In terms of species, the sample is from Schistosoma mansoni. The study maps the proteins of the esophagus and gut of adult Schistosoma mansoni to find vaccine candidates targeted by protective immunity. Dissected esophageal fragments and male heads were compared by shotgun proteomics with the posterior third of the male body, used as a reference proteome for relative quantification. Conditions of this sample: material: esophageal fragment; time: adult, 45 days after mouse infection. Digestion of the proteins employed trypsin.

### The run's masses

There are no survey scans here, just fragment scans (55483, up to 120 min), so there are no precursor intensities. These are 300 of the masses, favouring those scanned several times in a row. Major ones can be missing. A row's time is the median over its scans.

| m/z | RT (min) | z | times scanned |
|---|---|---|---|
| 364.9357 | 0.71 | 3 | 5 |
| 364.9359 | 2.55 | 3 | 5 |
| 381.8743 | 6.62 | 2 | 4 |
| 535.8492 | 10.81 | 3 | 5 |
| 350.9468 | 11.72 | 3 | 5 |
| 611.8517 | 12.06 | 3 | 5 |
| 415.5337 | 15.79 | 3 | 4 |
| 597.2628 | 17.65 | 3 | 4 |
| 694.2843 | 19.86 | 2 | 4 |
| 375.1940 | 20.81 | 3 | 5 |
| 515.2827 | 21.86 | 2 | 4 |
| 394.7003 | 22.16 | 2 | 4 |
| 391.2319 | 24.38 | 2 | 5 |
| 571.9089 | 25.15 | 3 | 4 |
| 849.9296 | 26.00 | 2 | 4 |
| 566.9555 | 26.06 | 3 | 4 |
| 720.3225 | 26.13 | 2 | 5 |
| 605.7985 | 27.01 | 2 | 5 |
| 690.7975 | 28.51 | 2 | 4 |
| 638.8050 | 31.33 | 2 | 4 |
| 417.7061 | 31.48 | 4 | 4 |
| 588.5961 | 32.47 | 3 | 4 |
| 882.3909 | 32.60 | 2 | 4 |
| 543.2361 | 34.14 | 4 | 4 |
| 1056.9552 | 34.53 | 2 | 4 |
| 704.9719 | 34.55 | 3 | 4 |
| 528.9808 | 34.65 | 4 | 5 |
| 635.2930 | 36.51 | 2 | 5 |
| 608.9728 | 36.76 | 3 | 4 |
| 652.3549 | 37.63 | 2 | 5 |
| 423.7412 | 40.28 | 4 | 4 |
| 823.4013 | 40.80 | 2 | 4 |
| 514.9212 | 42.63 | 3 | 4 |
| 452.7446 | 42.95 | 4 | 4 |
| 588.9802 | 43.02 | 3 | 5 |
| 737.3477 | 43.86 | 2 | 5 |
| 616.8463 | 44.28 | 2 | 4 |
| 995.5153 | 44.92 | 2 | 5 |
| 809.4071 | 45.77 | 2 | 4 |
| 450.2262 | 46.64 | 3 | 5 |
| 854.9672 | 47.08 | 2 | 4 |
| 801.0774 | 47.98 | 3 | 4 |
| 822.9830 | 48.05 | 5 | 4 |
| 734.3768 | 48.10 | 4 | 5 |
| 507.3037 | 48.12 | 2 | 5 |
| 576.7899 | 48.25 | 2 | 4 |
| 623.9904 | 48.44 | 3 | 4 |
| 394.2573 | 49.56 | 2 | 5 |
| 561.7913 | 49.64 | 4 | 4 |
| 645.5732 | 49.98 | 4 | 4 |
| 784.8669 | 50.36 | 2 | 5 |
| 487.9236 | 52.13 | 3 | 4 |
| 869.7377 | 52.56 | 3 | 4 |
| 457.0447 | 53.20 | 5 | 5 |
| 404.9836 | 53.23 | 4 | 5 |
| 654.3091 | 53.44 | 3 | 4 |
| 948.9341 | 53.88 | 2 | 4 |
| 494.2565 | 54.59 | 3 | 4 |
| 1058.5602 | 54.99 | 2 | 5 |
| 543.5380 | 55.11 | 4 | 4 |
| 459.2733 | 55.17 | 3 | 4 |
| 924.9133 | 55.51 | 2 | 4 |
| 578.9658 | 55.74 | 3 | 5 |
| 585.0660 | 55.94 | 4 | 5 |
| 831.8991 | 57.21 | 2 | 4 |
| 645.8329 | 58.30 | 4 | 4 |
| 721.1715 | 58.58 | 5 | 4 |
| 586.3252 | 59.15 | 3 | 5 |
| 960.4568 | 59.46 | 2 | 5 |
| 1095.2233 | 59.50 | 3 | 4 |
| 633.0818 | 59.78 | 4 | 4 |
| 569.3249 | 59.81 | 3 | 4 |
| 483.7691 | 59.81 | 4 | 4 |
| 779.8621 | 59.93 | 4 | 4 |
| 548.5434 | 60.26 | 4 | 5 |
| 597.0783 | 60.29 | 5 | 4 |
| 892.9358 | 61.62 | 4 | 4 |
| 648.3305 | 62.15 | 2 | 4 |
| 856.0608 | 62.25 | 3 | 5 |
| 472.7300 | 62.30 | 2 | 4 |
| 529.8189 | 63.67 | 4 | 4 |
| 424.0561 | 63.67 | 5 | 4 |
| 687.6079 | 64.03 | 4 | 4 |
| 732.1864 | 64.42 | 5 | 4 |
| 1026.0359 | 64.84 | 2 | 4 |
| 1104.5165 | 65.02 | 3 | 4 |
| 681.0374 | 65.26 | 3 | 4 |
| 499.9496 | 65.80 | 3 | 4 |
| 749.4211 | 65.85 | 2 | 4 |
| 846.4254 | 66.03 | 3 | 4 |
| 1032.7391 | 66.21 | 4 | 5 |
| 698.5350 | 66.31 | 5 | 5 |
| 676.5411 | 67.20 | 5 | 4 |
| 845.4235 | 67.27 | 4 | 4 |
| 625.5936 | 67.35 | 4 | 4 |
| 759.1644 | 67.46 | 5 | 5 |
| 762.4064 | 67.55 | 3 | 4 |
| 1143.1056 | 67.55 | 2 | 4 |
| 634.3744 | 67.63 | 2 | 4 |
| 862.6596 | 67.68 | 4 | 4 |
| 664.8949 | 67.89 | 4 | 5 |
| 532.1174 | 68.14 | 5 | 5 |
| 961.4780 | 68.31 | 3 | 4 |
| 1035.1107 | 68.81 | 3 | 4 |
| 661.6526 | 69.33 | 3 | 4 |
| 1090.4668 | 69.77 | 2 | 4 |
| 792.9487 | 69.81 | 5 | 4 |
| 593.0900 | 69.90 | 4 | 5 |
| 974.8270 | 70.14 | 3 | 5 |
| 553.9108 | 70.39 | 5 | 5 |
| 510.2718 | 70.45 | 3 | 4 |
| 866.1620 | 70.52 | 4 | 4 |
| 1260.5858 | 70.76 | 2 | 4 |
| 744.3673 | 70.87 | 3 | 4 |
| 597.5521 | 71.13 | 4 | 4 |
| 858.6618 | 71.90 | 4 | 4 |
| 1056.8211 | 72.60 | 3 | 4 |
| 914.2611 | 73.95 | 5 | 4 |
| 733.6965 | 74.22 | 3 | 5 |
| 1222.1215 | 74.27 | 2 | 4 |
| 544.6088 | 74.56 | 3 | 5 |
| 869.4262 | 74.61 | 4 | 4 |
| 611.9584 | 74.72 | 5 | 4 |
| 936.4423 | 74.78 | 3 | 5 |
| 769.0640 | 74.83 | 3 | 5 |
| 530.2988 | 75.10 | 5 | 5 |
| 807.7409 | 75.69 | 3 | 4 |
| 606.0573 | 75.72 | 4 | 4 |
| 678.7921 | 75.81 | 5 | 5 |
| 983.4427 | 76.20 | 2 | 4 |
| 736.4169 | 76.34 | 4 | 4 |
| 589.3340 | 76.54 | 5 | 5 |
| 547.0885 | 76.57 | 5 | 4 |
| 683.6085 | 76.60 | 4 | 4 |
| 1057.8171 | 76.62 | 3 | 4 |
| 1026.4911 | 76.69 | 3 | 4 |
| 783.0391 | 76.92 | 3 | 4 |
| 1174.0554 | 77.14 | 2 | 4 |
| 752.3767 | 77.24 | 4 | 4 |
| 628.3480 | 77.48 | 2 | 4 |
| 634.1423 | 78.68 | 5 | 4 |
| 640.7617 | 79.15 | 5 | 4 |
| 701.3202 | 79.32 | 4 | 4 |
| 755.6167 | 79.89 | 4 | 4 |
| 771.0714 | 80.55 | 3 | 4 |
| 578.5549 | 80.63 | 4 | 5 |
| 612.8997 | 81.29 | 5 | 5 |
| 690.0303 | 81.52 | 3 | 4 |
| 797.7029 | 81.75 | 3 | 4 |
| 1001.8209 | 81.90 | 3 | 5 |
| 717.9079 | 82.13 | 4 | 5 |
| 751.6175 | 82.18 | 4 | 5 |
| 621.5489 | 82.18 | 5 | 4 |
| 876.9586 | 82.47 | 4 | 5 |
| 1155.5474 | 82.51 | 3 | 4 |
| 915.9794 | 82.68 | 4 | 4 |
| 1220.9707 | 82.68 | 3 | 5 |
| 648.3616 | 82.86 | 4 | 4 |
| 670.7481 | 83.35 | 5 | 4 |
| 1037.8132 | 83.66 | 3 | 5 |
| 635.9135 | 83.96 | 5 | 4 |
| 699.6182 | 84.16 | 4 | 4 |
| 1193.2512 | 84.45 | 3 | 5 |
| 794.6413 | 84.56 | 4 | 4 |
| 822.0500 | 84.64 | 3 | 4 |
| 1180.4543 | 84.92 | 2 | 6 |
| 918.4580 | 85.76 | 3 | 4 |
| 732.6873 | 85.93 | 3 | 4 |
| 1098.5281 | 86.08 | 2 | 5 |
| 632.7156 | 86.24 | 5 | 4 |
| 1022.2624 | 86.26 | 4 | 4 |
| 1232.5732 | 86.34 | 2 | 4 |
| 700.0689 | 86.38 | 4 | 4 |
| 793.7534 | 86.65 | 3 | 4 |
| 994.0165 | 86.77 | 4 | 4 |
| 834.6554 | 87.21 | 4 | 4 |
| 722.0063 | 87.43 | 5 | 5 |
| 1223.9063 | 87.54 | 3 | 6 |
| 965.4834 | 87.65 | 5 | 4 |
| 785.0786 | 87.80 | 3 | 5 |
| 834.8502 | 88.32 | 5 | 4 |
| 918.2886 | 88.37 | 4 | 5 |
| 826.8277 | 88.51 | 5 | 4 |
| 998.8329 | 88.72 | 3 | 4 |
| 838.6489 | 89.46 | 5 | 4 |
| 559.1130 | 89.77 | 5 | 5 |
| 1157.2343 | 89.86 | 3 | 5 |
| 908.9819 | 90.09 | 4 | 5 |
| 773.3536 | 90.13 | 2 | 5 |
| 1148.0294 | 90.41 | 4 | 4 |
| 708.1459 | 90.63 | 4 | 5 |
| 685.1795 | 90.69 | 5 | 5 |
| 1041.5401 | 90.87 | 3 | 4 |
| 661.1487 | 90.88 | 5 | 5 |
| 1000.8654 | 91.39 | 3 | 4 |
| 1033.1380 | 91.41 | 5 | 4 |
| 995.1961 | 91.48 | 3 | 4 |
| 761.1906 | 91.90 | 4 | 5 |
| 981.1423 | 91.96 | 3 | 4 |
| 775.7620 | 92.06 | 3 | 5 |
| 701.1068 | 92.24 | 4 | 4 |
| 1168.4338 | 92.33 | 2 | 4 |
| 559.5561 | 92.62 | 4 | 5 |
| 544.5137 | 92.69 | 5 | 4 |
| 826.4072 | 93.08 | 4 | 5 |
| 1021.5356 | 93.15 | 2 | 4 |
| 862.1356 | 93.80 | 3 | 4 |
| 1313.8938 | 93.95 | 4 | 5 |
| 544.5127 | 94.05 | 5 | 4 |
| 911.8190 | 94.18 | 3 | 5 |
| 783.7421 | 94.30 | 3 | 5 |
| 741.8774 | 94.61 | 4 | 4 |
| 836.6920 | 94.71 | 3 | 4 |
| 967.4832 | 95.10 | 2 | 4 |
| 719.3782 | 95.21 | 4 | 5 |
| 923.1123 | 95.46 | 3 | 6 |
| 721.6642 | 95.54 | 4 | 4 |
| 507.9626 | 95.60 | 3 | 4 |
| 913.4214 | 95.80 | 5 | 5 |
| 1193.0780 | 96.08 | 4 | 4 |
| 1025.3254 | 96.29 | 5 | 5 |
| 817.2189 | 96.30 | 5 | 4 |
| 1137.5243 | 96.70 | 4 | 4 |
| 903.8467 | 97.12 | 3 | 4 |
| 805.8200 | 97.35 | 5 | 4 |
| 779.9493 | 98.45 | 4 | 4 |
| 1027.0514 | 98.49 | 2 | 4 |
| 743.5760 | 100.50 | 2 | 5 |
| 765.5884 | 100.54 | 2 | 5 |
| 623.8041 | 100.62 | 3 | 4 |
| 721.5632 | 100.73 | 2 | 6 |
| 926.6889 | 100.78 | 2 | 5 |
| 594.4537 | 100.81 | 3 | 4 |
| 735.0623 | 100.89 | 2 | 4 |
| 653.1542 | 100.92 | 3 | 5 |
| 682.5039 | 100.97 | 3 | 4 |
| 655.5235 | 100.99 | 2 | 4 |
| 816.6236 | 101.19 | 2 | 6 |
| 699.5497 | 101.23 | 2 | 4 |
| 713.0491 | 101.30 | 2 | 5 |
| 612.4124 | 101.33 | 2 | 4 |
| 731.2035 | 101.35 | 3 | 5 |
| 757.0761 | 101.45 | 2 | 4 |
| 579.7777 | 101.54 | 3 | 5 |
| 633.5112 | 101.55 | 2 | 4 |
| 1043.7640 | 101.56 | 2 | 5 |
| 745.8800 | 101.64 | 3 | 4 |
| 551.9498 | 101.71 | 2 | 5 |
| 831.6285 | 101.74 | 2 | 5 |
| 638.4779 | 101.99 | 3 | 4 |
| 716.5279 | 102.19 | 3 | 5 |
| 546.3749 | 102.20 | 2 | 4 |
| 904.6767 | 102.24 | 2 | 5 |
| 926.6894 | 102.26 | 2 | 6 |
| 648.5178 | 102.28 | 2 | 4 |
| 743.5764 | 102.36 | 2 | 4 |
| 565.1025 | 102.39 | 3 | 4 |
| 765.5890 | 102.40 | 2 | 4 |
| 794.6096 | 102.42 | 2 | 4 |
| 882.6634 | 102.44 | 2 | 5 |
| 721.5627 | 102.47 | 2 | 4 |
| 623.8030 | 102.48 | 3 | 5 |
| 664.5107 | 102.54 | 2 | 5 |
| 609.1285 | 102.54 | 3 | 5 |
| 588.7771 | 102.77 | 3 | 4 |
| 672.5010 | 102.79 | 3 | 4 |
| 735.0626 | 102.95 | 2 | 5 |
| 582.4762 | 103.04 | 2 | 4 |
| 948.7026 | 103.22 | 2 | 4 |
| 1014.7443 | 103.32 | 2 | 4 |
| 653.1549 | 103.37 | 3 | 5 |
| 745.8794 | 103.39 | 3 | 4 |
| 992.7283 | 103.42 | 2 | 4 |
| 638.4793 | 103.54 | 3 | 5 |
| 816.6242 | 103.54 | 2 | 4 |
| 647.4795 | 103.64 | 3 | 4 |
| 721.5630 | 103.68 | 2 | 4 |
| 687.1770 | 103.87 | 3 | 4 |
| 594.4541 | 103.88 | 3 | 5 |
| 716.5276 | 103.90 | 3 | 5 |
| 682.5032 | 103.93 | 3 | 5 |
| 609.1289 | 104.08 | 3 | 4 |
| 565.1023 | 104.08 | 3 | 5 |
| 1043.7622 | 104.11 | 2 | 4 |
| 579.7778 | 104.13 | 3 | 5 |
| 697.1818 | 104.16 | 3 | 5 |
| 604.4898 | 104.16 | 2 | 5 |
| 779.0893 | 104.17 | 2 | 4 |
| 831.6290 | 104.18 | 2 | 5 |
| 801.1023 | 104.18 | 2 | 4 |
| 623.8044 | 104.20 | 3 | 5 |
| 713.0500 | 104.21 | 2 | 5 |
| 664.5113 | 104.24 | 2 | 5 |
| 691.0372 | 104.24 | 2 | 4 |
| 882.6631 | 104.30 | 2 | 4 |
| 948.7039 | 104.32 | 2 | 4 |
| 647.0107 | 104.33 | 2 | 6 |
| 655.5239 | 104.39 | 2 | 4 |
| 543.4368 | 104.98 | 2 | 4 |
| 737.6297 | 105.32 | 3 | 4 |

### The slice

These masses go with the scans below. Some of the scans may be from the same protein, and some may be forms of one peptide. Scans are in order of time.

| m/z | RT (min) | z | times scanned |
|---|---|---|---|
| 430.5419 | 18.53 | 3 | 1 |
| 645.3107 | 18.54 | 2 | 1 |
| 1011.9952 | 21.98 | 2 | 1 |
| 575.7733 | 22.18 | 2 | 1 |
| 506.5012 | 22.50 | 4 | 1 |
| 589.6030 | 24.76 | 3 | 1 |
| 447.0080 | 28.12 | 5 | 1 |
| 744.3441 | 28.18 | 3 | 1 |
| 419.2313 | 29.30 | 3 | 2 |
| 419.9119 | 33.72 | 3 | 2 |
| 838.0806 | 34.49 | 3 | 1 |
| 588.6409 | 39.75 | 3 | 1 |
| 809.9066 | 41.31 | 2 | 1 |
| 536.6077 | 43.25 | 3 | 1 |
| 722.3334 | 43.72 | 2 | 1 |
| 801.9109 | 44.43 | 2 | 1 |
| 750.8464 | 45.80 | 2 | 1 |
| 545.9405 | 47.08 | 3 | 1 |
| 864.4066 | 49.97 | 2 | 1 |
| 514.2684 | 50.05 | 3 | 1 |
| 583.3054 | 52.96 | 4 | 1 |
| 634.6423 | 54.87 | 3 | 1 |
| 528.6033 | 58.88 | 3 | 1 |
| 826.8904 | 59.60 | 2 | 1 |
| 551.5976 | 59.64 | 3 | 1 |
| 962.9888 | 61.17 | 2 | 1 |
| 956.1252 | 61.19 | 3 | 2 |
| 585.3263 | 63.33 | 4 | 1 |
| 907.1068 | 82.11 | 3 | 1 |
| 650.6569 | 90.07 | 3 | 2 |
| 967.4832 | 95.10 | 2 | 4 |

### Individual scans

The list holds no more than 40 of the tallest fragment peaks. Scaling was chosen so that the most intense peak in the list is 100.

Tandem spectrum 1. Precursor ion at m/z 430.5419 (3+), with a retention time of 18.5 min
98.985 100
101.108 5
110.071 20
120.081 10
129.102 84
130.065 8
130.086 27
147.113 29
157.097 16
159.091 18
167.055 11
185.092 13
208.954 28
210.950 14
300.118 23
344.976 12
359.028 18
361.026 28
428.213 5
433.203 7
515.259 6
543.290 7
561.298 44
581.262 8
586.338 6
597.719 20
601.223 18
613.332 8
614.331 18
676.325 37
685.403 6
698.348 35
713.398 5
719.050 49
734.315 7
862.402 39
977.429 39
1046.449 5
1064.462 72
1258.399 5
Top candidate: KPSDWDEREK 99%
Matched peaks: y1-H2O (129.102), y8 (1064.462), y4 (561.298), y7 (977.429), y6 (862.402), y5 (676.325), y1 (147.113), y1-NH3 (130.086), int PSD (300.118), W immonium (159.091), int PSDWD (601.223), b3++ (157.097), y9++ (581.262), y4-H2O (543.290), y8-H2O (1046.449), a1 (101.108), b4 (428.213)

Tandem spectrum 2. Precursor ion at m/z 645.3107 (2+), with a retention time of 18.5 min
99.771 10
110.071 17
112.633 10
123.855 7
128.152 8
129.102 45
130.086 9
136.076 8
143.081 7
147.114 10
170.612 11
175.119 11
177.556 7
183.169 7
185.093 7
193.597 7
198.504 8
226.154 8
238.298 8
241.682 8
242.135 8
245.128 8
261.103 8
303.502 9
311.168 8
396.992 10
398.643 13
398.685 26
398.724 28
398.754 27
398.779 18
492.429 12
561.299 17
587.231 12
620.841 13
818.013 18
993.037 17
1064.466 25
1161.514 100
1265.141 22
The same neutral mass as scan 1, at another charge and at about the same time. Shared peaks include that scan's y1, y4 and y8.
Top candidate: KPSDWDEREK 90%
Matched peaks: y9 (1161.514), y1-H2O (129.102), y8 (1064.466), y4 (561.299), y1 (147.114), y1-NH3 (130.086), b2 (226.154)

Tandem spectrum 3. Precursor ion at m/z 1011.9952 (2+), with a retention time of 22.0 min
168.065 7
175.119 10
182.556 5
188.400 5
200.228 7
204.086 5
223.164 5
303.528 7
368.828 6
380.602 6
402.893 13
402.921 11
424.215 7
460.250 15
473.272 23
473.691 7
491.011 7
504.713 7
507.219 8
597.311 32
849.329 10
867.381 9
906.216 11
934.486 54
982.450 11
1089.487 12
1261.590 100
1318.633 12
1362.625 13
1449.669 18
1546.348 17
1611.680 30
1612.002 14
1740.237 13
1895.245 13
Top candidate: KKTDTSTPDDSHLHVGER 90%
Matched peaks: y11 (1261.590), y8 (934.486), y5 (597.311), b4 (473.272), y13 (1449.669), y4 (460.250), y12 (1362.625), y1 (175.119)

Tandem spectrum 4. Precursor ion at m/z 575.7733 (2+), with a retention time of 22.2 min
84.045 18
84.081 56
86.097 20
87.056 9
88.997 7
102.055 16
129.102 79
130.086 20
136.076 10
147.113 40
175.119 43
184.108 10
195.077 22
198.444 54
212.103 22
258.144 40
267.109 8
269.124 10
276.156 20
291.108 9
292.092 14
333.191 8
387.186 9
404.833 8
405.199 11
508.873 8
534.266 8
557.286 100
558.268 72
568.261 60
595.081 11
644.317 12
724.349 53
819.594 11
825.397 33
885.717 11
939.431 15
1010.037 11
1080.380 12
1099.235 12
Top candidate: NPNTGVYEEK 99%
Matched peaks: y1-H2O (129.102), y4 (568.261), K-NH3 immonium (84.081), y6 (724.349), y1 (147.113), y2-H2O (258.144), y7 (825.397), b2 (212.103), b2-NH3 (195.077), y2 (276.156), y1-NH3 (130.086), E-H2O immonium (84.045), E immonium (102.055), y8 (939.431), y3 (405.199), Y immonium (136.076), a2 (184.108), a1 (87.056), y3-H2O (387.186)

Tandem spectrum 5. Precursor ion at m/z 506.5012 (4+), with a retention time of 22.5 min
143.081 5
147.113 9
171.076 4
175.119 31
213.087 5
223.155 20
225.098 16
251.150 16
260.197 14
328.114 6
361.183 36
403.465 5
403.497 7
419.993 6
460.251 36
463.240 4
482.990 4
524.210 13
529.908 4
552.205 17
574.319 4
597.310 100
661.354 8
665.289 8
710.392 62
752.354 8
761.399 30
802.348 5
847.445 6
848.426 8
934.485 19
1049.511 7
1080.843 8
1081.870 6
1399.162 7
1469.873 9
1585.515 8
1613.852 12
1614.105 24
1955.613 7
Same neutral mass as scan 3, in a different charge state. Recurring here: that scan's y1, y4, y5 and y8.
Top candidate: KKTDTSTPDDSHLHVGER 99%
Matched peaks: y5 (597.310), y6 (710.392), y4 (460.251), y3 (361.183), y1 (175.119), int HL-CO (223.155), y8 (934.485), int PDDSH (552.205), int SH (225.098), int HL (251.150), int PDDSHL (665.289), b6 (661.354), y9 (1049.511), int PDD (328.114), y7 (847.445), int PD (213.087), b5 (574.319)

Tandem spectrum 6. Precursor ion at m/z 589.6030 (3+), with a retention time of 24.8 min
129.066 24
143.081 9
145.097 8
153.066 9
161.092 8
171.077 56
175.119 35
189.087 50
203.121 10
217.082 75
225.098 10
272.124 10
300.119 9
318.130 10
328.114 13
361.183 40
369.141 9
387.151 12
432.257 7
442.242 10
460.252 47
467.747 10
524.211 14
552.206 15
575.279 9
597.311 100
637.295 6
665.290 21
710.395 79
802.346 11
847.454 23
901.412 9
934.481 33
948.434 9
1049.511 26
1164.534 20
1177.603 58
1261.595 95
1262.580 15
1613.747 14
Relative to scan 5, this peptide measures about 256.19 Da lighter. Shared peaks include that scan's y1, y3, y4, y5, y6, y7, y8 and y9. Moved by the same mass: that scan's b5 to 318.130 (b3 here).
Top candidate: TDTSTPDDSHLHVGER 99%
Matched peaks: y5 (597.311), y11 (1261.595), y6 (710.395), b2 (217.082), a2 (189.087), y4 (460.252), y3 (361.183), y1 (175.119), y8 (934.481), y9 (1049.511), y7 (847.454), int PDDSHL (665.290), y10 (1164.534), int PDDSH (552.206), int PDD (328.114), b4-H2O (387.151), b3 (318.130), y4-H2O (442.242), int SH (225.098), y8++ (467.747), b3-H2O (300.119)

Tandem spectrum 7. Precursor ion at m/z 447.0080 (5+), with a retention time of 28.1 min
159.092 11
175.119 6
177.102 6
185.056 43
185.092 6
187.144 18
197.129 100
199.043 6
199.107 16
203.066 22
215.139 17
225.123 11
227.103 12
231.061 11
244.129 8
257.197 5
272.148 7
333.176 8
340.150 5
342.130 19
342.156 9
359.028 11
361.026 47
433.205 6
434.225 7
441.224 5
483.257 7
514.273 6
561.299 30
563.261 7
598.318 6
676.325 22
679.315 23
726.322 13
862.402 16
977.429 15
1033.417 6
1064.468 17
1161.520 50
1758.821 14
Compared with scan 2, the neutral mass is about 941.40 Da heavier. Shared peaks include that scan's y4, y8 and y9.
Top candidate: EIDDPEDKKPSDWDEREK 90%
Matched peaks: y9 (1161.520), y4 (561.299), y5 (676.325), int DPE (342.130), y8 (1064.468), a2 (215.139), y6 (862.402), y7 (977.429), y14 (1758.821), W immonium (159.092), b2-H2O (225.123), y4-H2O++ (272.148), int PEDKK (598.318), b3-H2O (340.150)

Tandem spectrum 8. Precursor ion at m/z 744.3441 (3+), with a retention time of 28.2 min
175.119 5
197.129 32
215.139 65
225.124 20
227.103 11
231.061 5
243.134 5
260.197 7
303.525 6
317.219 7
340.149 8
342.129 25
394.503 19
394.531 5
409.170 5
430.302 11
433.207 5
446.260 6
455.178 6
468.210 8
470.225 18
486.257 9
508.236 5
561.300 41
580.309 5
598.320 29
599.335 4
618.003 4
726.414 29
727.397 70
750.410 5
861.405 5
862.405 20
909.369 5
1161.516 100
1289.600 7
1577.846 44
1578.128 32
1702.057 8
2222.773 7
The same neutral mass as scan 7, at another charge and at about the same time. Recurring here: that scan's y4, y6 and y9.
Top candidate: EIDDPEDKKPSDWDEREK 90%
Matched peaks: y9 (1161.516), a2 (215.139), y4 (561.300), int PEDKK (598.320), int DPE (342.129), b2-H2O (225.124), y6 (862.405), int PEDK (470.225), b3-H2O (340.149), y10 (1289.600), b4-H2O (455.178), b2 (243.134)

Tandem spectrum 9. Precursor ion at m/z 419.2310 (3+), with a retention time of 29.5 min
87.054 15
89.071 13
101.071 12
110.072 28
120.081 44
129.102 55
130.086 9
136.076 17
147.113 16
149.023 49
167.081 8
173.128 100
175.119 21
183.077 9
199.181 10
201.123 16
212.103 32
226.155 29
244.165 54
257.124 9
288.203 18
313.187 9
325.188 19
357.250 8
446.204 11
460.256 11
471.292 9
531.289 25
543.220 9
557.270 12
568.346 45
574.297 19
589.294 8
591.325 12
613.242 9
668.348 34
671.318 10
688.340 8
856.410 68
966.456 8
Top candidate: KPSFNNPNIPK 99%
Matched peaks: y1-H2O (129.102), y2 (244.165), y5 (568.346), F immonium (120.081), b2 (226.155), int PNI (325.188), b5 (574.297), y1 (147.113), N immonium (87.054), b5-NH3 (557.270), b4 (460.256), int PSFN (446.204), b6-NH3 (671.318), b3 (313.187), y4 (471.292), y1-NH3 (130.086), y3 (357.250), b6 (688.340)

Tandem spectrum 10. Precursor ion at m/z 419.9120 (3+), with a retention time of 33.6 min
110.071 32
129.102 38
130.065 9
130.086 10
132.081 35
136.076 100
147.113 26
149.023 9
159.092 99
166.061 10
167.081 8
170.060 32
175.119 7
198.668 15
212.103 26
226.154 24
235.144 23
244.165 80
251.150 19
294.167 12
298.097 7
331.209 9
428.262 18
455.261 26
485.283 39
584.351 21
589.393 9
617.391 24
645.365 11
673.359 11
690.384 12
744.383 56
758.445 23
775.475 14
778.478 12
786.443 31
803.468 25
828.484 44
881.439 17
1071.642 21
Top candidate: WHRPIIPNPK 99%
Matched peaks: W immonium (159.092), y2 (244.165), y1-H2O (129.102), H immonium (110.071), b6-NH3 (786.443), y4 (455.261), y1 (147.113), b6 (803.468), y2-H2O (226.154), y9 (1071.642), a6 (775.475), y7 (778.478), b5 (690.384), b5-NH3 (673.359), y1-NH3 (130.086)

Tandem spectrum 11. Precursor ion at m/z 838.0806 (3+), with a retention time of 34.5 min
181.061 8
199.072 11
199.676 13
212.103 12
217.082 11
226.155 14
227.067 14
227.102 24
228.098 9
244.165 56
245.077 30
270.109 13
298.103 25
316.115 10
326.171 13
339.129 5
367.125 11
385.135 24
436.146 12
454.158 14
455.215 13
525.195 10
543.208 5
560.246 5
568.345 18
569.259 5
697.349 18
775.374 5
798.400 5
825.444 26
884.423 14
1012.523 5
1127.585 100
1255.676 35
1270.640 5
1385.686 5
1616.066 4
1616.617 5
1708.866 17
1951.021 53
Top candidate: EDASSAPEVENKKPSFNNPNIPK 90%
Matched peaks: y10 (1127.585), y2 (244.165), y11 (1255.676), b2 (245.077), b3-H2O (298.103), b4-H2O (385.135), int PE (227.102), int PEVENK (697.349), y5 (568.345), b2-H2O (227.067), y2-H2O (226.155), int PEV (326.171), int PEVE (455.215), int NP (212.103), a2 (217.082), b3 (316.115), y9-H2O (1012.523), b6-H2O (543.208), int PEVEN (569.259), int PSFNN (560.246)

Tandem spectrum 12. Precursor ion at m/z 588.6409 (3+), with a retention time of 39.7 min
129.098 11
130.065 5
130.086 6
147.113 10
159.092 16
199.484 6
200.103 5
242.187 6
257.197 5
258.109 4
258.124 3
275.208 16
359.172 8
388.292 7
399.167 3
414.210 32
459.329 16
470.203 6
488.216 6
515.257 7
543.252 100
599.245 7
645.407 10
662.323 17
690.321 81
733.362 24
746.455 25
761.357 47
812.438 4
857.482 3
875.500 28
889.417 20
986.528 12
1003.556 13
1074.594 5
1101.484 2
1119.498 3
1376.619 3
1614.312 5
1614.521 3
Top candidate: RAADEFAQETWAIKK 99%
Matched peaks: b5 (543.252), b6 (690.321), b7 (761.357), b4 (414.210), y7 (875.500), y6 (746.455), y12++ (733.362), b8 (889.417), a6 (662.323), y2 (275.208), y4 (459.329), W immonium (159.092), y8 (1003.556), y8-NH3 (986.528), y1 (147.113), y5 (645.407), int TWA (359.172), y3 (388.292), a5 (515.257), int IK (242.187), int ETWA (488.216), y1-NH3 (130.086), y9 (1074.594), int AQ (200.103), y2-H2O (257.197), int QE (258.109), b12 (1376.619), y7-H2O (857.482), int WA (258.124), b10 (1119.498)

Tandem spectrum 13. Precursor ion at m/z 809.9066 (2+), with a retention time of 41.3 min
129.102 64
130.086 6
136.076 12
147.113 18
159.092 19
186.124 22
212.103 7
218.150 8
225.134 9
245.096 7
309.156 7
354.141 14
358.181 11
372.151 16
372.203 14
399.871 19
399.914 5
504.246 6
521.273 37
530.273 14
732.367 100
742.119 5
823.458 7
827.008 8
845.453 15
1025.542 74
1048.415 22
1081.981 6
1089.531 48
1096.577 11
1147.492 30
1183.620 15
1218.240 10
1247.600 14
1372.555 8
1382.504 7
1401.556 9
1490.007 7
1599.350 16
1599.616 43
Top candidate: GKWSAPM[Oxidation]IPNPNYK 99%
Matched peaks: y6 (732.367), y9-CH4SO (1025.542), y1-H2O (129.102), y9 (1089.531), y4 (521.273), b2 (186.124), W immonium (159.092), y1 (147.113), y7 (845.453), b5 (530.273), y11 (1247.600), b3 (372.203), Y immonium (136.076), y10-CH4SO (1096.577), int PM[Oxidation]I (358.181), int PM[Oxidation] (245.096), int PNP (309.156), int PN (212.103), y1-NH3 (130.086), y4-NH3 (504.246)

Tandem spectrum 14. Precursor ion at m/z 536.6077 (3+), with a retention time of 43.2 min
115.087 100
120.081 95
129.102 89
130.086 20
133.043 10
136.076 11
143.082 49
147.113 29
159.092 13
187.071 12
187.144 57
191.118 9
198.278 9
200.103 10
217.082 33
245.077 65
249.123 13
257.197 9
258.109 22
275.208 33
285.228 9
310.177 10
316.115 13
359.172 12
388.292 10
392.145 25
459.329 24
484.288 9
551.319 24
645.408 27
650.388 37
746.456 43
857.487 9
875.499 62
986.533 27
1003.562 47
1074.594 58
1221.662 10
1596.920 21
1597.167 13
Relative to scan 12, this peptide measures about 156.10 Da lighter. Shared peaks include scan 12's y2, y3, y4, y5, y6, y7, y8 and y9. Shifted by that mass: scan 12's b4 to 258.109 (b3 here).
Top candidate: AADEFAQETWAIKK 99%
Matched peaks: a2 (115.087), F immonium (120.081), y1-H2O (129.102), int DE (245.077), y7 (875.499), y9 (1074.594), b2 (143.082), y8 (1003.562), y6 (746.456), int DE-CO (217.082), y2 (275.208), y1 (147.113), y8-NH3 (986.533), y5 (645.408), int DEF (392.145), y4 (459.329), b3 (258.109), y1-NH3 (130.086), W immonium (159.092), int ADE (316.115), int AD (187.071), int TWA (359.172), y10 (1221.662), int AQ (200.103), y3 (388.292), y7-H2O (857.487), y2-H2O (257.197)

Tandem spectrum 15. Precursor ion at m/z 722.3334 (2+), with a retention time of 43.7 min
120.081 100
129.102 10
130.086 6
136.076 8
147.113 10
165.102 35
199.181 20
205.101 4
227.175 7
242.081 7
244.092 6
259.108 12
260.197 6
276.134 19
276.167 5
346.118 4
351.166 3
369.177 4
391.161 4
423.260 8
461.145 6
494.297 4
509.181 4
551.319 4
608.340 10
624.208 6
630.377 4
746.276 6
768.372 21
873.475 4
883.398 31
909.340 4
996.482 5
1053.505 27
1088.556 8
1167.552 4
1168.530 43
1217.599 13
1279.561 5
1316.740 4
Top candidate: FQDGIDC[Carbamidomethyl]GGAYIK 99%
Matched peaks: F immonium (120.081), y11 (1168.530), y8 (883.398), y10 (1053.505), y7 (768.372), b2 (276.134), b2-NH3 (259.108), y6 (608.340), y1 (147.113), y1-H2O (129.102), y3 (423.260), Y immonium (136.076), y1-NH3 (130.086), y2 (260.197), int QD (244.092), y9 (996.482), int C[Carbamidomethyl]GGA (346.118), y4 (494.297), y5 (551.319), b3 (391.161)

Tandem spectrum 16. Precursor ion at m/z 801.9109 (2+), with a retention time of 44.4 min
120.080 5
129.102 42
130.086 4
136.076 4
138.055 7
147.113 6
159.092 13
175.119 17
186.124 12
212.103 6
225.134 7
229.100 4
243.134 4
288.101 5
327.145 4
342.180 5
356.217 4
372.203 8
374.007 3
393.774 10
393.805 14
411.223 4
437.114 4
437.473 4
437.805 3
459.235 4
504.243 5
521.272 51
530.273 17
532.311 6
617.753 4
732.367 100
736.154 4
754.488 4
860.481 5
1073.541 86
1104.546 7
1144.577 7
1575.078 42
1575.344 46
Against scan 13, this peptide measures about 15.99 Da lighter. The peaks in common include scan 13's b2, b3, b5, y1, y4 and y6. Shifted by that mass: scan 13's y9 to 1073.541.
Top candidate: GKWSAPMIPNPNYK 99%
Matched peaks: y6 (732.367), y9 (1073.541), y4 (521.272), y1-H2O (129.102), b5 (530.273), W immonium (159.092), b2 (186.124), b3 (372.203), y10 (1144.577), int PN (212.103), y1 (147.113), y4-NH3 (504.243), int PM (229.100), Y immonium (136.076), b4 (459.235), y1-NH3 (130.086)

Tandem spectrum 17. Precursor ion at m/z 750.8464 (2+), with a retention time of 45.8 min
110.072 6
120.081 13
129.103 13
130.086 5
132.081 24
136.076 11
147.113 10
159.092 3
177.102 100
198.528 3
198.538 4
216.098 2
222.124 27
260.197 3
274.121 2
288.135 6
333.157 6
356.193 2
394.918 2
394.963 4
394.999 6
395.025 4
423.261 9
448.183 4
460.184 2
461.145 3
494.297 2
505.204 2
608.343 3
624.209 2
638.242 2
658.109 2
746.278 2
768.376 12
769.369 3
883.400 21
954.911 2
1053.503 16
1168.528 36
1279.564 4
Against scan 15, the neutral mass is about 57.03 Da heavier. The peaks in common include that scan's y2, y3, y4, y6, y7, y8, y10 and y11. Moved by the same mass: scan 15's b2 to 333.157, b3 to 448.183.
Top candidate: [Carbamidomethyl]-FQDGIDC[Carbamidomethyl]GGAYIK 70%
Matched peaks: a1 (177.102), y11 (1168.528), y8 (883.400), y10 (1053.503), F immonium (120.081), y1-H2O (129.103), y7 (768.376), Y immonium (136.076), y1 (147.113), y3 (423.261), b2 (333.157), y1-NH3 (130.086), y12-NH3 (1279.564), b3 (448.183), y6 (608.343), y2 (260.197), b4 (505.204), y4 (494.297)

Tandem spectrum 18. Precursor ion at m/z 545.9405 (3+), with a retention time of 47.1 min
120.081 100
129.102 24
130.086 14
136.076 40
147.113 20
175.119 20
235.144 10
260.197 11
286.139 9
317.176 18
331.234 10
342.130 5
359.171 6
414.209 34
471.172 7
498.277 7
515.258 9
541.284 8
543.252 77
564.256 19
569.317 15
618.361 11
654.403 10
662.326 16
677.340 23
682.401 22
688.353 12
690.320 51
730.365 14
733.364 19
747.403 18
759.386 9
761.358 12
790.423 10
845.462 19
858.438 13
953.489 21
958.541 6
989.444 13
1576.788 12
Against scan 12, the neutral mass is about 128.10 Da lighter. The peaks in common include scan 12's b4, b5, b6, b7 and y1. Shifted by that mass: that scan's y3 to 260.197 (y2 here), y4 to 331.234 (y3 here), y6 to 618.361 (y5 here), y7 to 747.403 (y6 here).
Top candidate: RAADEFAQETWAIK 99%
Matched peaks: F immonium (120.081), b5 (543.252), b6 (690.320), b4 (414.209), y1-H2O (129.102), y1 (147.113), a7 (733.364), y6 (747.403), a6 (662.326), y1-NH3 (130.086), y7-NH3 (858.438), b7 (761.358), y2 (260.197), y5 (618.361), y3 (331.234), a5 (515.258), int TWA (359.171)
Further peaks fit a co-eluting peptide: RVNQAIYLLC[Carbamidomethyl]TGAR [z=3] - y1 (175.119), b4 (498.277), y5 (564.256), b5 (569.317), y6 (677.340), b6 (682.401), y7 (790.423), b7 (845.462), y8 (953.489), b8 (958.541)

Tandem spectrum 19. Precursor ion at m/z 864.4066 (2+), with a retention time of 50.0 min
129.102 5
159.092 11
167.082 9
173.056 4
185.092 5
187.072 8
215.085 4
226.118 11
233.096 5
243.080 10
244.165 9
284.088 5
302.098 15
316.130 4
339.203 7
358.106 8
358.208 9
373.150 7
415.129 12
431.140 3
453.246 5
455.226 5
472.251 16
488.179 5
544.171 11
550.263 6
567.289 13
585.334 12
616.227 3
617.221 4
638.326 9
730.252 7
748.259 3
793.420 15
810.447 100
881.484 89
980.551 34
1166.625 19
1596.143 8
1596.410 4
Top candidate: EMDGEWVAPQINNPK 99%
Matched peaks: y7 (810.447), y8 (881.484), y9 (980.551), y10 (1166.625), y4 (472.251), int DGE (302.098), y7-NH3 (793.420), int PQINN (567.289), y5 (585.334), b4-H2O (415.129), W immonium (159.092), b5-H2O (544.171), int PQ (226.118), b2-H2O (243.080), y2 (244.165), y3 (358.208), int GE (187.072), b3-H2O (358.106), int PQI (339.203), b6-H2O (730.252), int GEW (373.150), y1-H2O (129.102), int PQIN (453.246), a2 (233.096), int DGEW (488.179), int DGE-H2O (284.088), y4-NH3 (455.226), int EW (316.130), int DG (173.056), b6 (748.259)

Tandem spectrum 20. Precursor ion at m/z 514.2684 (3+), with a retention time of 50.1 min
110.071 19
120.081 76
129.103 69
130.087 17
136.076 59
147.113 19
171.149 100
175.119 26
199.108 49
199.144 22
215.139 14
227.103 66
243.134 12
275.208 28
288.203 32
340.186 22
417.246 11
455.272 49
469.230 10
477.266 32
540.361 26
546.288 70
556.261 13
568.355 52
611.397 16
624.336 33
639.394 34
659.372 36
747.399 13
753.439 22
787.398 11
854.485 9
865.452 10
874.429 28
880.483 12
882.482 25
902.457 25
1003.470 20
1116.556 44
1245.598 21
Top candidate: VVPELESYFSDKK 99%
Matched peaks: a2 (171.149), F immonium (120.081), y1-H2O (129.103), int PE (227.103), Y immonium (136.076), int PE-CO (199.108), y9 (1116.556), y5 (624.336), y4 (477.266), y7 (874.429), y2 (275.208), int PEL (340.186), b2 (199.144), y10 (1245.598), y8 (1003.470), y1 (147.113), y1-NH3 (130.087), int EL-CO (215.139), int PELES (556.261), int EL (243.134), y6 (787.398), int PELE (469.230)

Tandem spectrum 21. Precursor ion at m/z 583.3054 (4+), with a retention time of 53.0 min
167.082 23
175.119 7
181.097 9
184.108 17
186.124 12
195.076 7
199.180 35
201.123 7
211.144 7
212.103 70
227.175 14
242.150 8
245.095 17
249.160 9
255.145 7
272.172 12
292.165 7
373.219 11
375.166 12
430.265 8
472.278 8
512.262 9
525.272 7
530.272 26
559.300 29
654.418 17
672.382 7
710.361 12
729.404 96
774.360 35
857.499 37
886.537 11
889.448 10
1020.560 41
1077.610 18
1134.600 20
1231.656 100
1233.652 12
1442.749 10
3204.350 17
Top candidate: GKWSAPM[Oxidation]IPNPNYKGIWTPR with an M+1 precursor 60%; else GKWSAP[Oxidation]MIPNPNYKGIWTPR with an M+1 precursor 35%
Matched peaks (top candidate): y10 (1231.656), y6 (729.404), int PN (212.103), y8 (1020.560), y7 (857.499), b7 (774.360), y4 (559.300), b5 (530.272), y9 (1134.600), int PM[Oxidation] (245.095), int PN-CO (184.108), b2 (186.124), int PNY (375.166), y2 (272.172), b7-CH4SO (710.361), y3 (373.219), y12 (1442.749), b5-H2O (512.262), int IP (211.144), y1 (175.119), y2-NH3 (255.145), int YK (292.165), y5 (672.382)

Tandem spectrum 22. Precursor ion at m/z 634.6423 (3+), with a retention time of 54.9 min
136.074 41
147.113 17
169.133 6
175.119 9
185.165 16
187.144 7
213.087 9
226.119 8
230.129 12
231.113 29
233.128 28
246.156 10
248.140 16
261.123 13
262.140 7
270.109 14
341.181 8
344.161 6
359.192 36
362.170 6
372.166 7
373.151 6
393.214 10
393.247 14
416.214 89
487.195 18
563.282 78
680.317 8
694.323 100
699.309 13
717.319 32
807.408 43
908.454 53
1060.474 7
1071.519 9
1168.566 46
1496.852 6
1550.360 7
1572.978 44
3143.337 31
Top candidate: QFNDKTPYTIMFGPDK 99%
Matched peaks: y6 (694.323), y4 (416.214), y5 (563.282), y8 (908.454), y10 (1168.566), y7 (807.408), Y immonium (136.074), y3 (359.192), b6-NH3 (717.319), int PY-CO (233.128), b4-H2O (487.195), y1 (147.113), a2 (248.140), int GPD (270.109), int PY (261.123), y9 (1071.519), int PD (213.087), y3-H2O (341.181), y2 (262.140), b3-H2O (372.166), b3-NH3 (373.151), int TPY (362.170), int TPY-H2O (344.161)

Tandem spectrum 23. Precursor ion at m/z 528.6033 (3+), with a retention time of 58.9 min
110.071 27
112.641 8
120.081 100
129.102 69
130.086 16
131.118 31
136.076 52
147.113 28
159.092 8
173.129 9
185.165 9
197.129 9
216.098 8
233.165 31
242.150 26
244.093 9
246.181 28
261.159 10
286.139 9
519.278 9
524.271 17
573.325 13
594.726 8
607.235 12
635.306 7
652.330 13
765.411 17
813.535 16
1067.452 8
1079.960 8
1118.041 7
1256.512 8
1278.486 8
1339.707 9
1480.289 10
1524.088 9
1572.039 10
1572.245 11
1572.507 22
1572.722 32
Top candidate: FDTNELVIQYDVK 99%
Matched peaks: F immonium (120.081), y1-H2O (129.102), Y immonium (136.076), y1 (147.113), y2 (246.181), y4 (524.271), y6 (765.411), y1-NH3 (130.086), y5 (652.330), b5 (607.235), y5-NH3 (635.306)

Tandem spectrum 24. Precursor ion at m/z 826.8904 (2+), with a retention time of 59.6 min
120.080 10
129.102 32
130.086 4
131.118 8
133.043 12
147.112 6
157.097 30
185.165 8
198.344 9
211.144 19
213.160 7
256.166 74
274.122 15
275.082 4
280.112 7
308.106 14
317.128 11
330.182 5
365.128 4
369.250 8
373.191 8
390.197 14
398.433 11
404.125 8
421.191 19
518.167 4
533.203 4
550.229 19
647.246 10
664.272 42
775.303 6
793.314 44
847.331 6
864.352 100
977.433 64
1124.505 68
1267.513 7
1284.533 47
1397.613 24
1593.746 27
Top candidate: GVVLC[Carbamidomethyl]FLAENC[Carbamidomethyl]NEK 99%
Matched peaks: y7 (864.352), b3 (256.166), y9 (1124.505), y8 (977.433), y10 (1284.533), y6 (793.314), y5 (664.272), a2 (129.102), b2 (157.097), y11 (1397.613), int LC[Carbamidomethyl]F (421.191), y4 (550.229), int LC[Carbamidomethyl] (274.122), int C[Carbamidomethyl]F (308.106), y3 (390.197), C(cam) immonium (133.043), F immonium (120.080), y5-NH3 (647.246), b4 (369.250), int ENC[Carbamidomethyl] (404.125), int VLC[Carbamidomethyl] (373.191), int VL-CO (185.165), int C[Carbamidomethyl]F-CO (280.112), y10-NH3 (1267.513), int VL (213.160), y7-NH3 (847.331), y1 (147.112), y6-H2O (775.303), int NC[Carbamidomethyl] (275.082), y1-NH3 (130.086), y4-NH3 (533.203), int ENC[Carbamidomethyl]N (518.167)

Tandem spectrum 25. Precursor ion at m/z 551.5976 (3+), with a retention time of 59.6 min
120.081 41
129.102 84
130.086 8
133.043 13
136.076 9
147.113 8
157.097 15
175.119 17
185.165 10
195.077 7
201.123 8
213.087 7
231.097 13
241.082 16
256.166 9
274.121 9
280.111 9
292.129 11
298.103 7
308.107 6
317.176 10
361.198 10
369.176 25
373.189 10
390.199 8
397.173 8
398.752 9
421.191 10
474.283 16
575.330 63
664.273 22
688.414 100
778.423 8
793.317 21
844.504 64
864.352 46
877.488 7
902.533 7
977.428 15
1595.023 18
Same neutral mass as scan 24, in a different charge state and at about the same time. The peaks in common include that scan's b2, b3, y1, y3, y5, y6, y7 and y8.
Top candidate: GVVLC[Carbamidomethyl]FLAENC[Carbamidomethyl]NEK 99%
Matched peaks: a2 (129.102), y7 (864.352), F immonium (120.081), y5 (664.273), y6 (793.317), b2 (157.097), y8 (977.428), C(cam) immonium (133.043), int VLC[Carbamidomethyl] (373.189), int LC[Carbamidomethyl]F (421.191), b3 (256.166), y1-NH3 (130.086), y1 (147.113), y3 (390.199)

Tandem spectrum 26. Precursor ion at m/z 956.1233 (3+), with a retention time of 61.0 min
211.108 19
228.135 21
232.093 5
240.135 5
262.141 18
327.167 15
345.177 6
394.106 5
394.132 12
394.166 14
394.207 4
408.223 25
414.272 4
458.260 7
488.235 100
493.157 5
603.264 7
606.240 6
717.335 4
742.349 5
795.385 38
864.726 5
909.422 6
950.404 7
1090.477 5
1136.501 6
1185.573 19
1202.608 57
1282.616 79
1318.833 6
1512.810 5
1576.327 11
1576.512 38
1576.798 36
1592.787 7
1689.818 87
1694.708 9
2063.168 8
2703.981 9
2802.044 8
Top candidate: VQSGSLLDDFDPPVNPPKEIDDPEDK 90%
Matched peaks: y4 (488.235), y15 (1689.818), y11 (1282.616), int PPVN (408.223), b2 (228.135), y10 (1185.573), b2-NH3 (211.108), y2 (262.141), y5 (603.264), y14 (1592.787), int SGSL (345.177), int DDFD (493.157), int SGS (232.093)

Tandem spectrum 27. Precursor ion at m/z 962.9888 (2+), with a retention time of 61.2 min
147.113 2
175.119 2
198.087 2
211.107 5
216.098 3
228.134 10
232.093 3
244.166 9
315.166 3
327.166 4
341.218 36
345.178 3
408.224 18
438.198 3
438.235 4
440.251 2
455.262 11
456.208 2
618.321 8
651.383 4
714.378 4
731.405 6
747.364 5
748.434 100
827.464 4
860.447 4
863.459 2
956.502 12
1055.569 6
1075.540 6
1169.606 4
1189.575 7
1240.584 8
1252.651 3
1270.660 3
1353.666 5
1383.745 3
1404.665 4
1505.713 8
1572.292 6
Top candidate: VQSGSLLDDFDPPVNPPK 99%
Matched peaks: y7 (748.434), y3 (341.218), int PPVN (408.224), y4 (455.262), b2 (228.134), y2 (244.166), y11 (1240.584), y7-NH3 (731.405), b2-NH3 (211.107), y12 (1353.666), y6 (651.383), y4-NH3 (438.235), int SGSL (345.178), int QS (216.098), int SGS (232.093), b3 (315.166), int QS-H2O (198.087), y1 (147.113), y8 (863.459)
Further peaks fit a co-eluting peptide: RVDELTIEVNTLTSQNSQLESENLR [z=3] - y1 (175.119), y5 (618.321), b6 (714.378), y6 (747.364), b7 (827.464), y7 (860.447), b8 (956.502), b9 (1055.569), y9 (1075.540), y10 (1189.575), b11 (1270.660), b12 (1383.745), y12 (1404.665), y13 (1505.713)

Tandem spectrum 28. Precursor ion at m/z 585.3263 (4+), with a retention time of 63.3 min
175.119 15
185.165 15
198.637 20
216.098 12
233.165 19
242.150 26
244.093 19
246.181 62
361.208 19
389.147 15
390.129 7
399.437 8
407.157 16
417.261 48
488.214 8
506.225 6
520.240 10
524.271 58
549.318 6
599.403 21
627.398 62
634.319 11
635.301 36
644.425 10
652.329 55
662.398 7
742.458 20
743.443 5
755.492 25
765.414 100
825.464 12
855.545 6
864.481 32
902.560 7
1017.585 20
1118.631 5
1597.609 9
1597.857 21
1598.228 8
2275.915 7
Relative to scan 23, the neutral mass is about 754.49 Da heavier. Shared peaks include that scan's y2, y4, y5 and y6.
Top candidate: LFRPIKFDTNELVIQYDVK 99%
Matched peaks: y6 (765.414), b5 (627.398), y2 (246.181), y4 (524.271), y5 (652.329), b3 (417.261), y5-NH3 (635.301), y7 (864.481), int IQ (242.150), b6 (755.492), a5 (599.403), b8 (1017.585), y3 (361.208), a2 (233.165), int NE (244.093), int QYD (407.157), int TN (216.098), y5-H2O (634.319), int IQYD (520.240), b7 (902.560), int QYDV (506.225), b9 (1118.631)

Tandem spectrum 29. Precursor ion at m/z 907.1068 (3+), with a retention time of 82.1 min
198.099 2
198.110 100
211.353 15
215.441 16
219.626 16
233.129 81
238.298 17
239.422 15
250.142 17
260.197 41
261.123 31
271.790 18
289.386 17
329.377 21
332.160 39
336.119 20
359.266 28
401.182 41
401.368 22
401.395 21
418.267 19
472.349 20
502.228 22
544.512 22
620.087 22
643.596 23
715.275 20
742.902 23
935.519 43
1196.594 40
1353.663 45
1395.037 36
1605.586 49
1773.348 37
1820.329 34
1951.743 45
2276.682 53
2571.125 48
Top candidate: YDGVWSVEVPYASAMENDYALVLK 90%
Matched peaks: y12 (1353.663), y8 (935.519), y2 (260.197), y3 (359.266), y4 (472.349), b3 (336.119)

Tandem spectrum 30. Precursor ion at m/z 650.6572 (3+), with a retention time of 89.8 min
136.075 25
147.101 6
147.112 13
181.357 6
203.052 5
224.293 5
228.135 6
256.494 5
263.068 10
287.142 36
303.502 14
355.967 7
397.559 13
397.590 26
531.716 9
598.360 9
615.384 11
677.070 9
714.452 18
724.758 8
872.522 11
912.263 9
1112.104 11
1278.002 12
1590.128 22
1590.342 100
Top candidate: [Acetyl]-MLATEM[Oxidation]DLDSAVQQVLK 90%
Matched peaks: b2 (287.142), y6 (714.452), y1 (147.112), y5 (615.384), y8 (872.522), y5-NH3 (598.360)

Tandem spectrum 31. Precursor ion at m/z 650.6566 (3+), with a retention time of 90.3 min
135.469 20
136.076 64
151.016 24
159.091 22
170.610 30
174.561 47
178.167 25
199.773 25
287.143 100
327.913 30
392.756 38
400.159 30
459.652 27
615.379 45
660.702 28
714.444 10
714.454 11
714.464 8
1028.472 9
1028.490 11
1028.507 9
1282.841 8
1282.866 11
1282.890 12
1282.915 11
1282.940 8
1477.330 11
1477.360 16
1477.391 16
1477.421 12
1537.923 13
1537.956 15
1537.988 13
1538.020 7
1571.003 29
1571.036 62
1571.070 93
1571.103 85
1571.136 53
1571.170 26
Same precursor as scan 30 and at about the same time. Recurring here: scan 30's b2, y5 and y6.
Top candidate: [Acetyl]-MLATEM[Oxidation]DLDSAVQQVLK 60%
Matched peaks: b2 (287.143), y5 (615.379), y6 (714.454)

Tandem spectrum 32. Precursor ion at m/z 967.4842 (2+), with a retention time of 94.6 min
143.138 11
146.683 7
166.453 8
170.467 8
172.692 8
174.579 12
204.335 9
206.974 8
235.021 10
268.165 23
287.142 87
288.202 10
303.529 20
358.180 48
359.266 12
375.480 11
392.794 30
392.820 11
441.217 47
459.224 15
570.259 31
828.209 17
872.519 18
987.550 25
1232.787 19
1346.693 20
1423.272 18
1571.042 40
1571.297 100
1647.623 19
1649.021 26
Top candidate: [Acetyl]-MLATEMDLDSAVQQVLK 90%
Matched peaks: b2 (287.142), b3 (358.180), b4-H2O (441.217), b5-H2O (570.259), y9 (987.550), y12 (1346.693), y8 (872.519), b4 (459.224), y3 (359.266)

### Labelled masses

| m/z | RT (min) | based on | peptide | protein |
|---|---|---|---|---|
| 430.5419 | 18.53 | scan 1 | KPSDWDEREK | SmIrV1 protein (Q04702) |
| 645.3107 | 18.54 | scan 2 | KPSDWDEREK | SmIrV1 protein (Q04702) |
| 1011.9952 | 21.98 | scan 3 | KKTDTSTPDDSHLHVGER | SmIrV1 protein (Q04702) |
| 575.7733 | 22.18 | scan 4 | NPNTGVYEEK | SmIrV1 protein (Q04702) |
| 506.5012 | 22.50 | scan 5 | KKTDTSTPDDSHLHVGER | SmIrV1 protein (Q04702) |
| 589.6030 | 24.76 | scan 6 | TDTSTPDDSHLHVGER | SmIrV1 protein (Q04702) |
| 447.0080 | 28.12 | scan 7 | EIDDPEDKKPSDWDEREK | SmIrV1 protein (Q04702) |
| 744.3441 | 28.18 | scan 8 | EIDDPEDKKPSDWDEREK | SmIrV1 protein (Q04702) |
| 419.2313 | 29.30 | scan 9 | KPSFNNPNIPK | SmIrV1 protein (Q04702) |
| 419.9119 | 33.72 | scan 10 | WHRPIIPNPK | SmIrV1 protein (Q04702) |
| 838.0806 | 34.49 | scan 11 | EDASSAPEVENKKPSFNNPNIPK | SmIrV1 protein (Q04702) |
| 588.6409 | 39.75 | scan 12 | RAADEFAQETWAIKK | SmIrV1 protein (Q04702) |
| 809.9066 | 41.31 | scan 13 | GKWSAPM[Oxidation]IPNPNYK | SmIrV1 protein (Q04702) |
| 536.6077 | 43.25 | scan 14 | AADEFAQETWAIKK | SmIrV1 protein (Q04702) |
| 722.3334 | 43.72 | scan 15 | FQDGIDC[Carbamidomethyl]GGAYIK | SmIrV1 protein (Q04702) |
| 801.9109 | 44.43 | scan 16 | GKWSAPMIPNPNYK | SmIrV1 protein (Q04702) |
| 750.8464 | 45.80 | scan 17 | [Carbamidomethyl]-FQDGIDC[Carbamidomethyl]GGAYIK (uncertain) | SmIrV1 protein (Q04702), if the peptide is right |
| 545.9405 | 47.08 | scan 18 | RAADEFAQETWAIK | SmIrV1 protein (Q04702) |
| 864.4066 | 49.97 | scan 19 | EMDGEWVAPQINNPK | SmIrV1 protein (Q04702) |
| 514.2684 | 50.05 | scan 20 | VVPELESYFSDKK | SmIrV1 protein (Q04702) |
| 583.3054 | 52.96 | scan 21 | GKWSAPM[Oxidation]IPNPNYKGIWTPR with an M+1 precursor (site uncertain) | SmIrV1 protein (Q04702) |
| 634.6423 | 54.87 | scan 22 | QFNDKTPYTIMFGPDK | SmIrV1 protein (Q04702) |
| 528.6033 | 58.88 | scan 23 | FDTNELVIQYDVK | SmIrV1 protein (Q04702) |
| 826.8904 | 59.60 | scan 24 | GVVLC[Carbamidomethyl]FLAENC[Carbamidomethyl]NEK | 40S ribosomal protein S12 (G4VAJ9) |
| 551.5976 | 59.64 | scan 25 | GVVLC[Carbamidomethyl]FLAENC[Carbamidomethyl]NEK | 40S ribosomal protein S12 (G4VAJ9) |
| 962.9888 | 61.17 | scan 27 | VQSGSLLDDFDPPVNPPK | SmIrV1 protein (Q04702) |
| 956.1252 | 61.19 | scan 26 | VQSGSLLDDFDPPVNPPKEIDDPEDK | SmIrV1 protein (Q04702) |
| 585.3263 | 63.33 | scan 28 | LFRPIKFDTNELVIQYDVK | SmIrV1 protein (Q04702) |
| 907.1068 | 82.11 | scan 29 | YDGVWSVEVPYASAMENDYALVLK | SmIrV1 protein (Q04702) |
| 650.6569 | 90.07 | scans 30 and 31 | [Acetyl]-MLATEM[Oxidation]DLDSAVQQVLK | 40S ribosomal protein S12 (G4VAJ9) |
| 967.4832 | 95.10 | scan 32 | [Acetyl]-MLATEMDLDSAVQQVLK | 40S ribosomal protein S12 (G4VAJ9) |

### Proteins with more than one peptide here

- Scans 1, 2, 3, 4, 5, 6, 7, 8, 9, 10, 11, 12, 13, 14, 15, 16, 18, 19, 20, 21, 22, 23, 26, 27, 28 and 29: 22 peptides of SmIrV1 protein (Q04702). These scans cover residues 21-43, 78-101, 113-144, 156-171, 186-195, 200-212, 235-270, 323-337, 347-356, 359-378, 424-438 and 498-515 of its 582 residues. Scan 17 may belong here too.
- Scans 24, 25, 30 and 32: 2 peptides of 40S ribosomal protein S12 (G4VAJ9). These scans cover residues 1-17 and 40-53 of its 131 residues. Scan 31 may belong here too.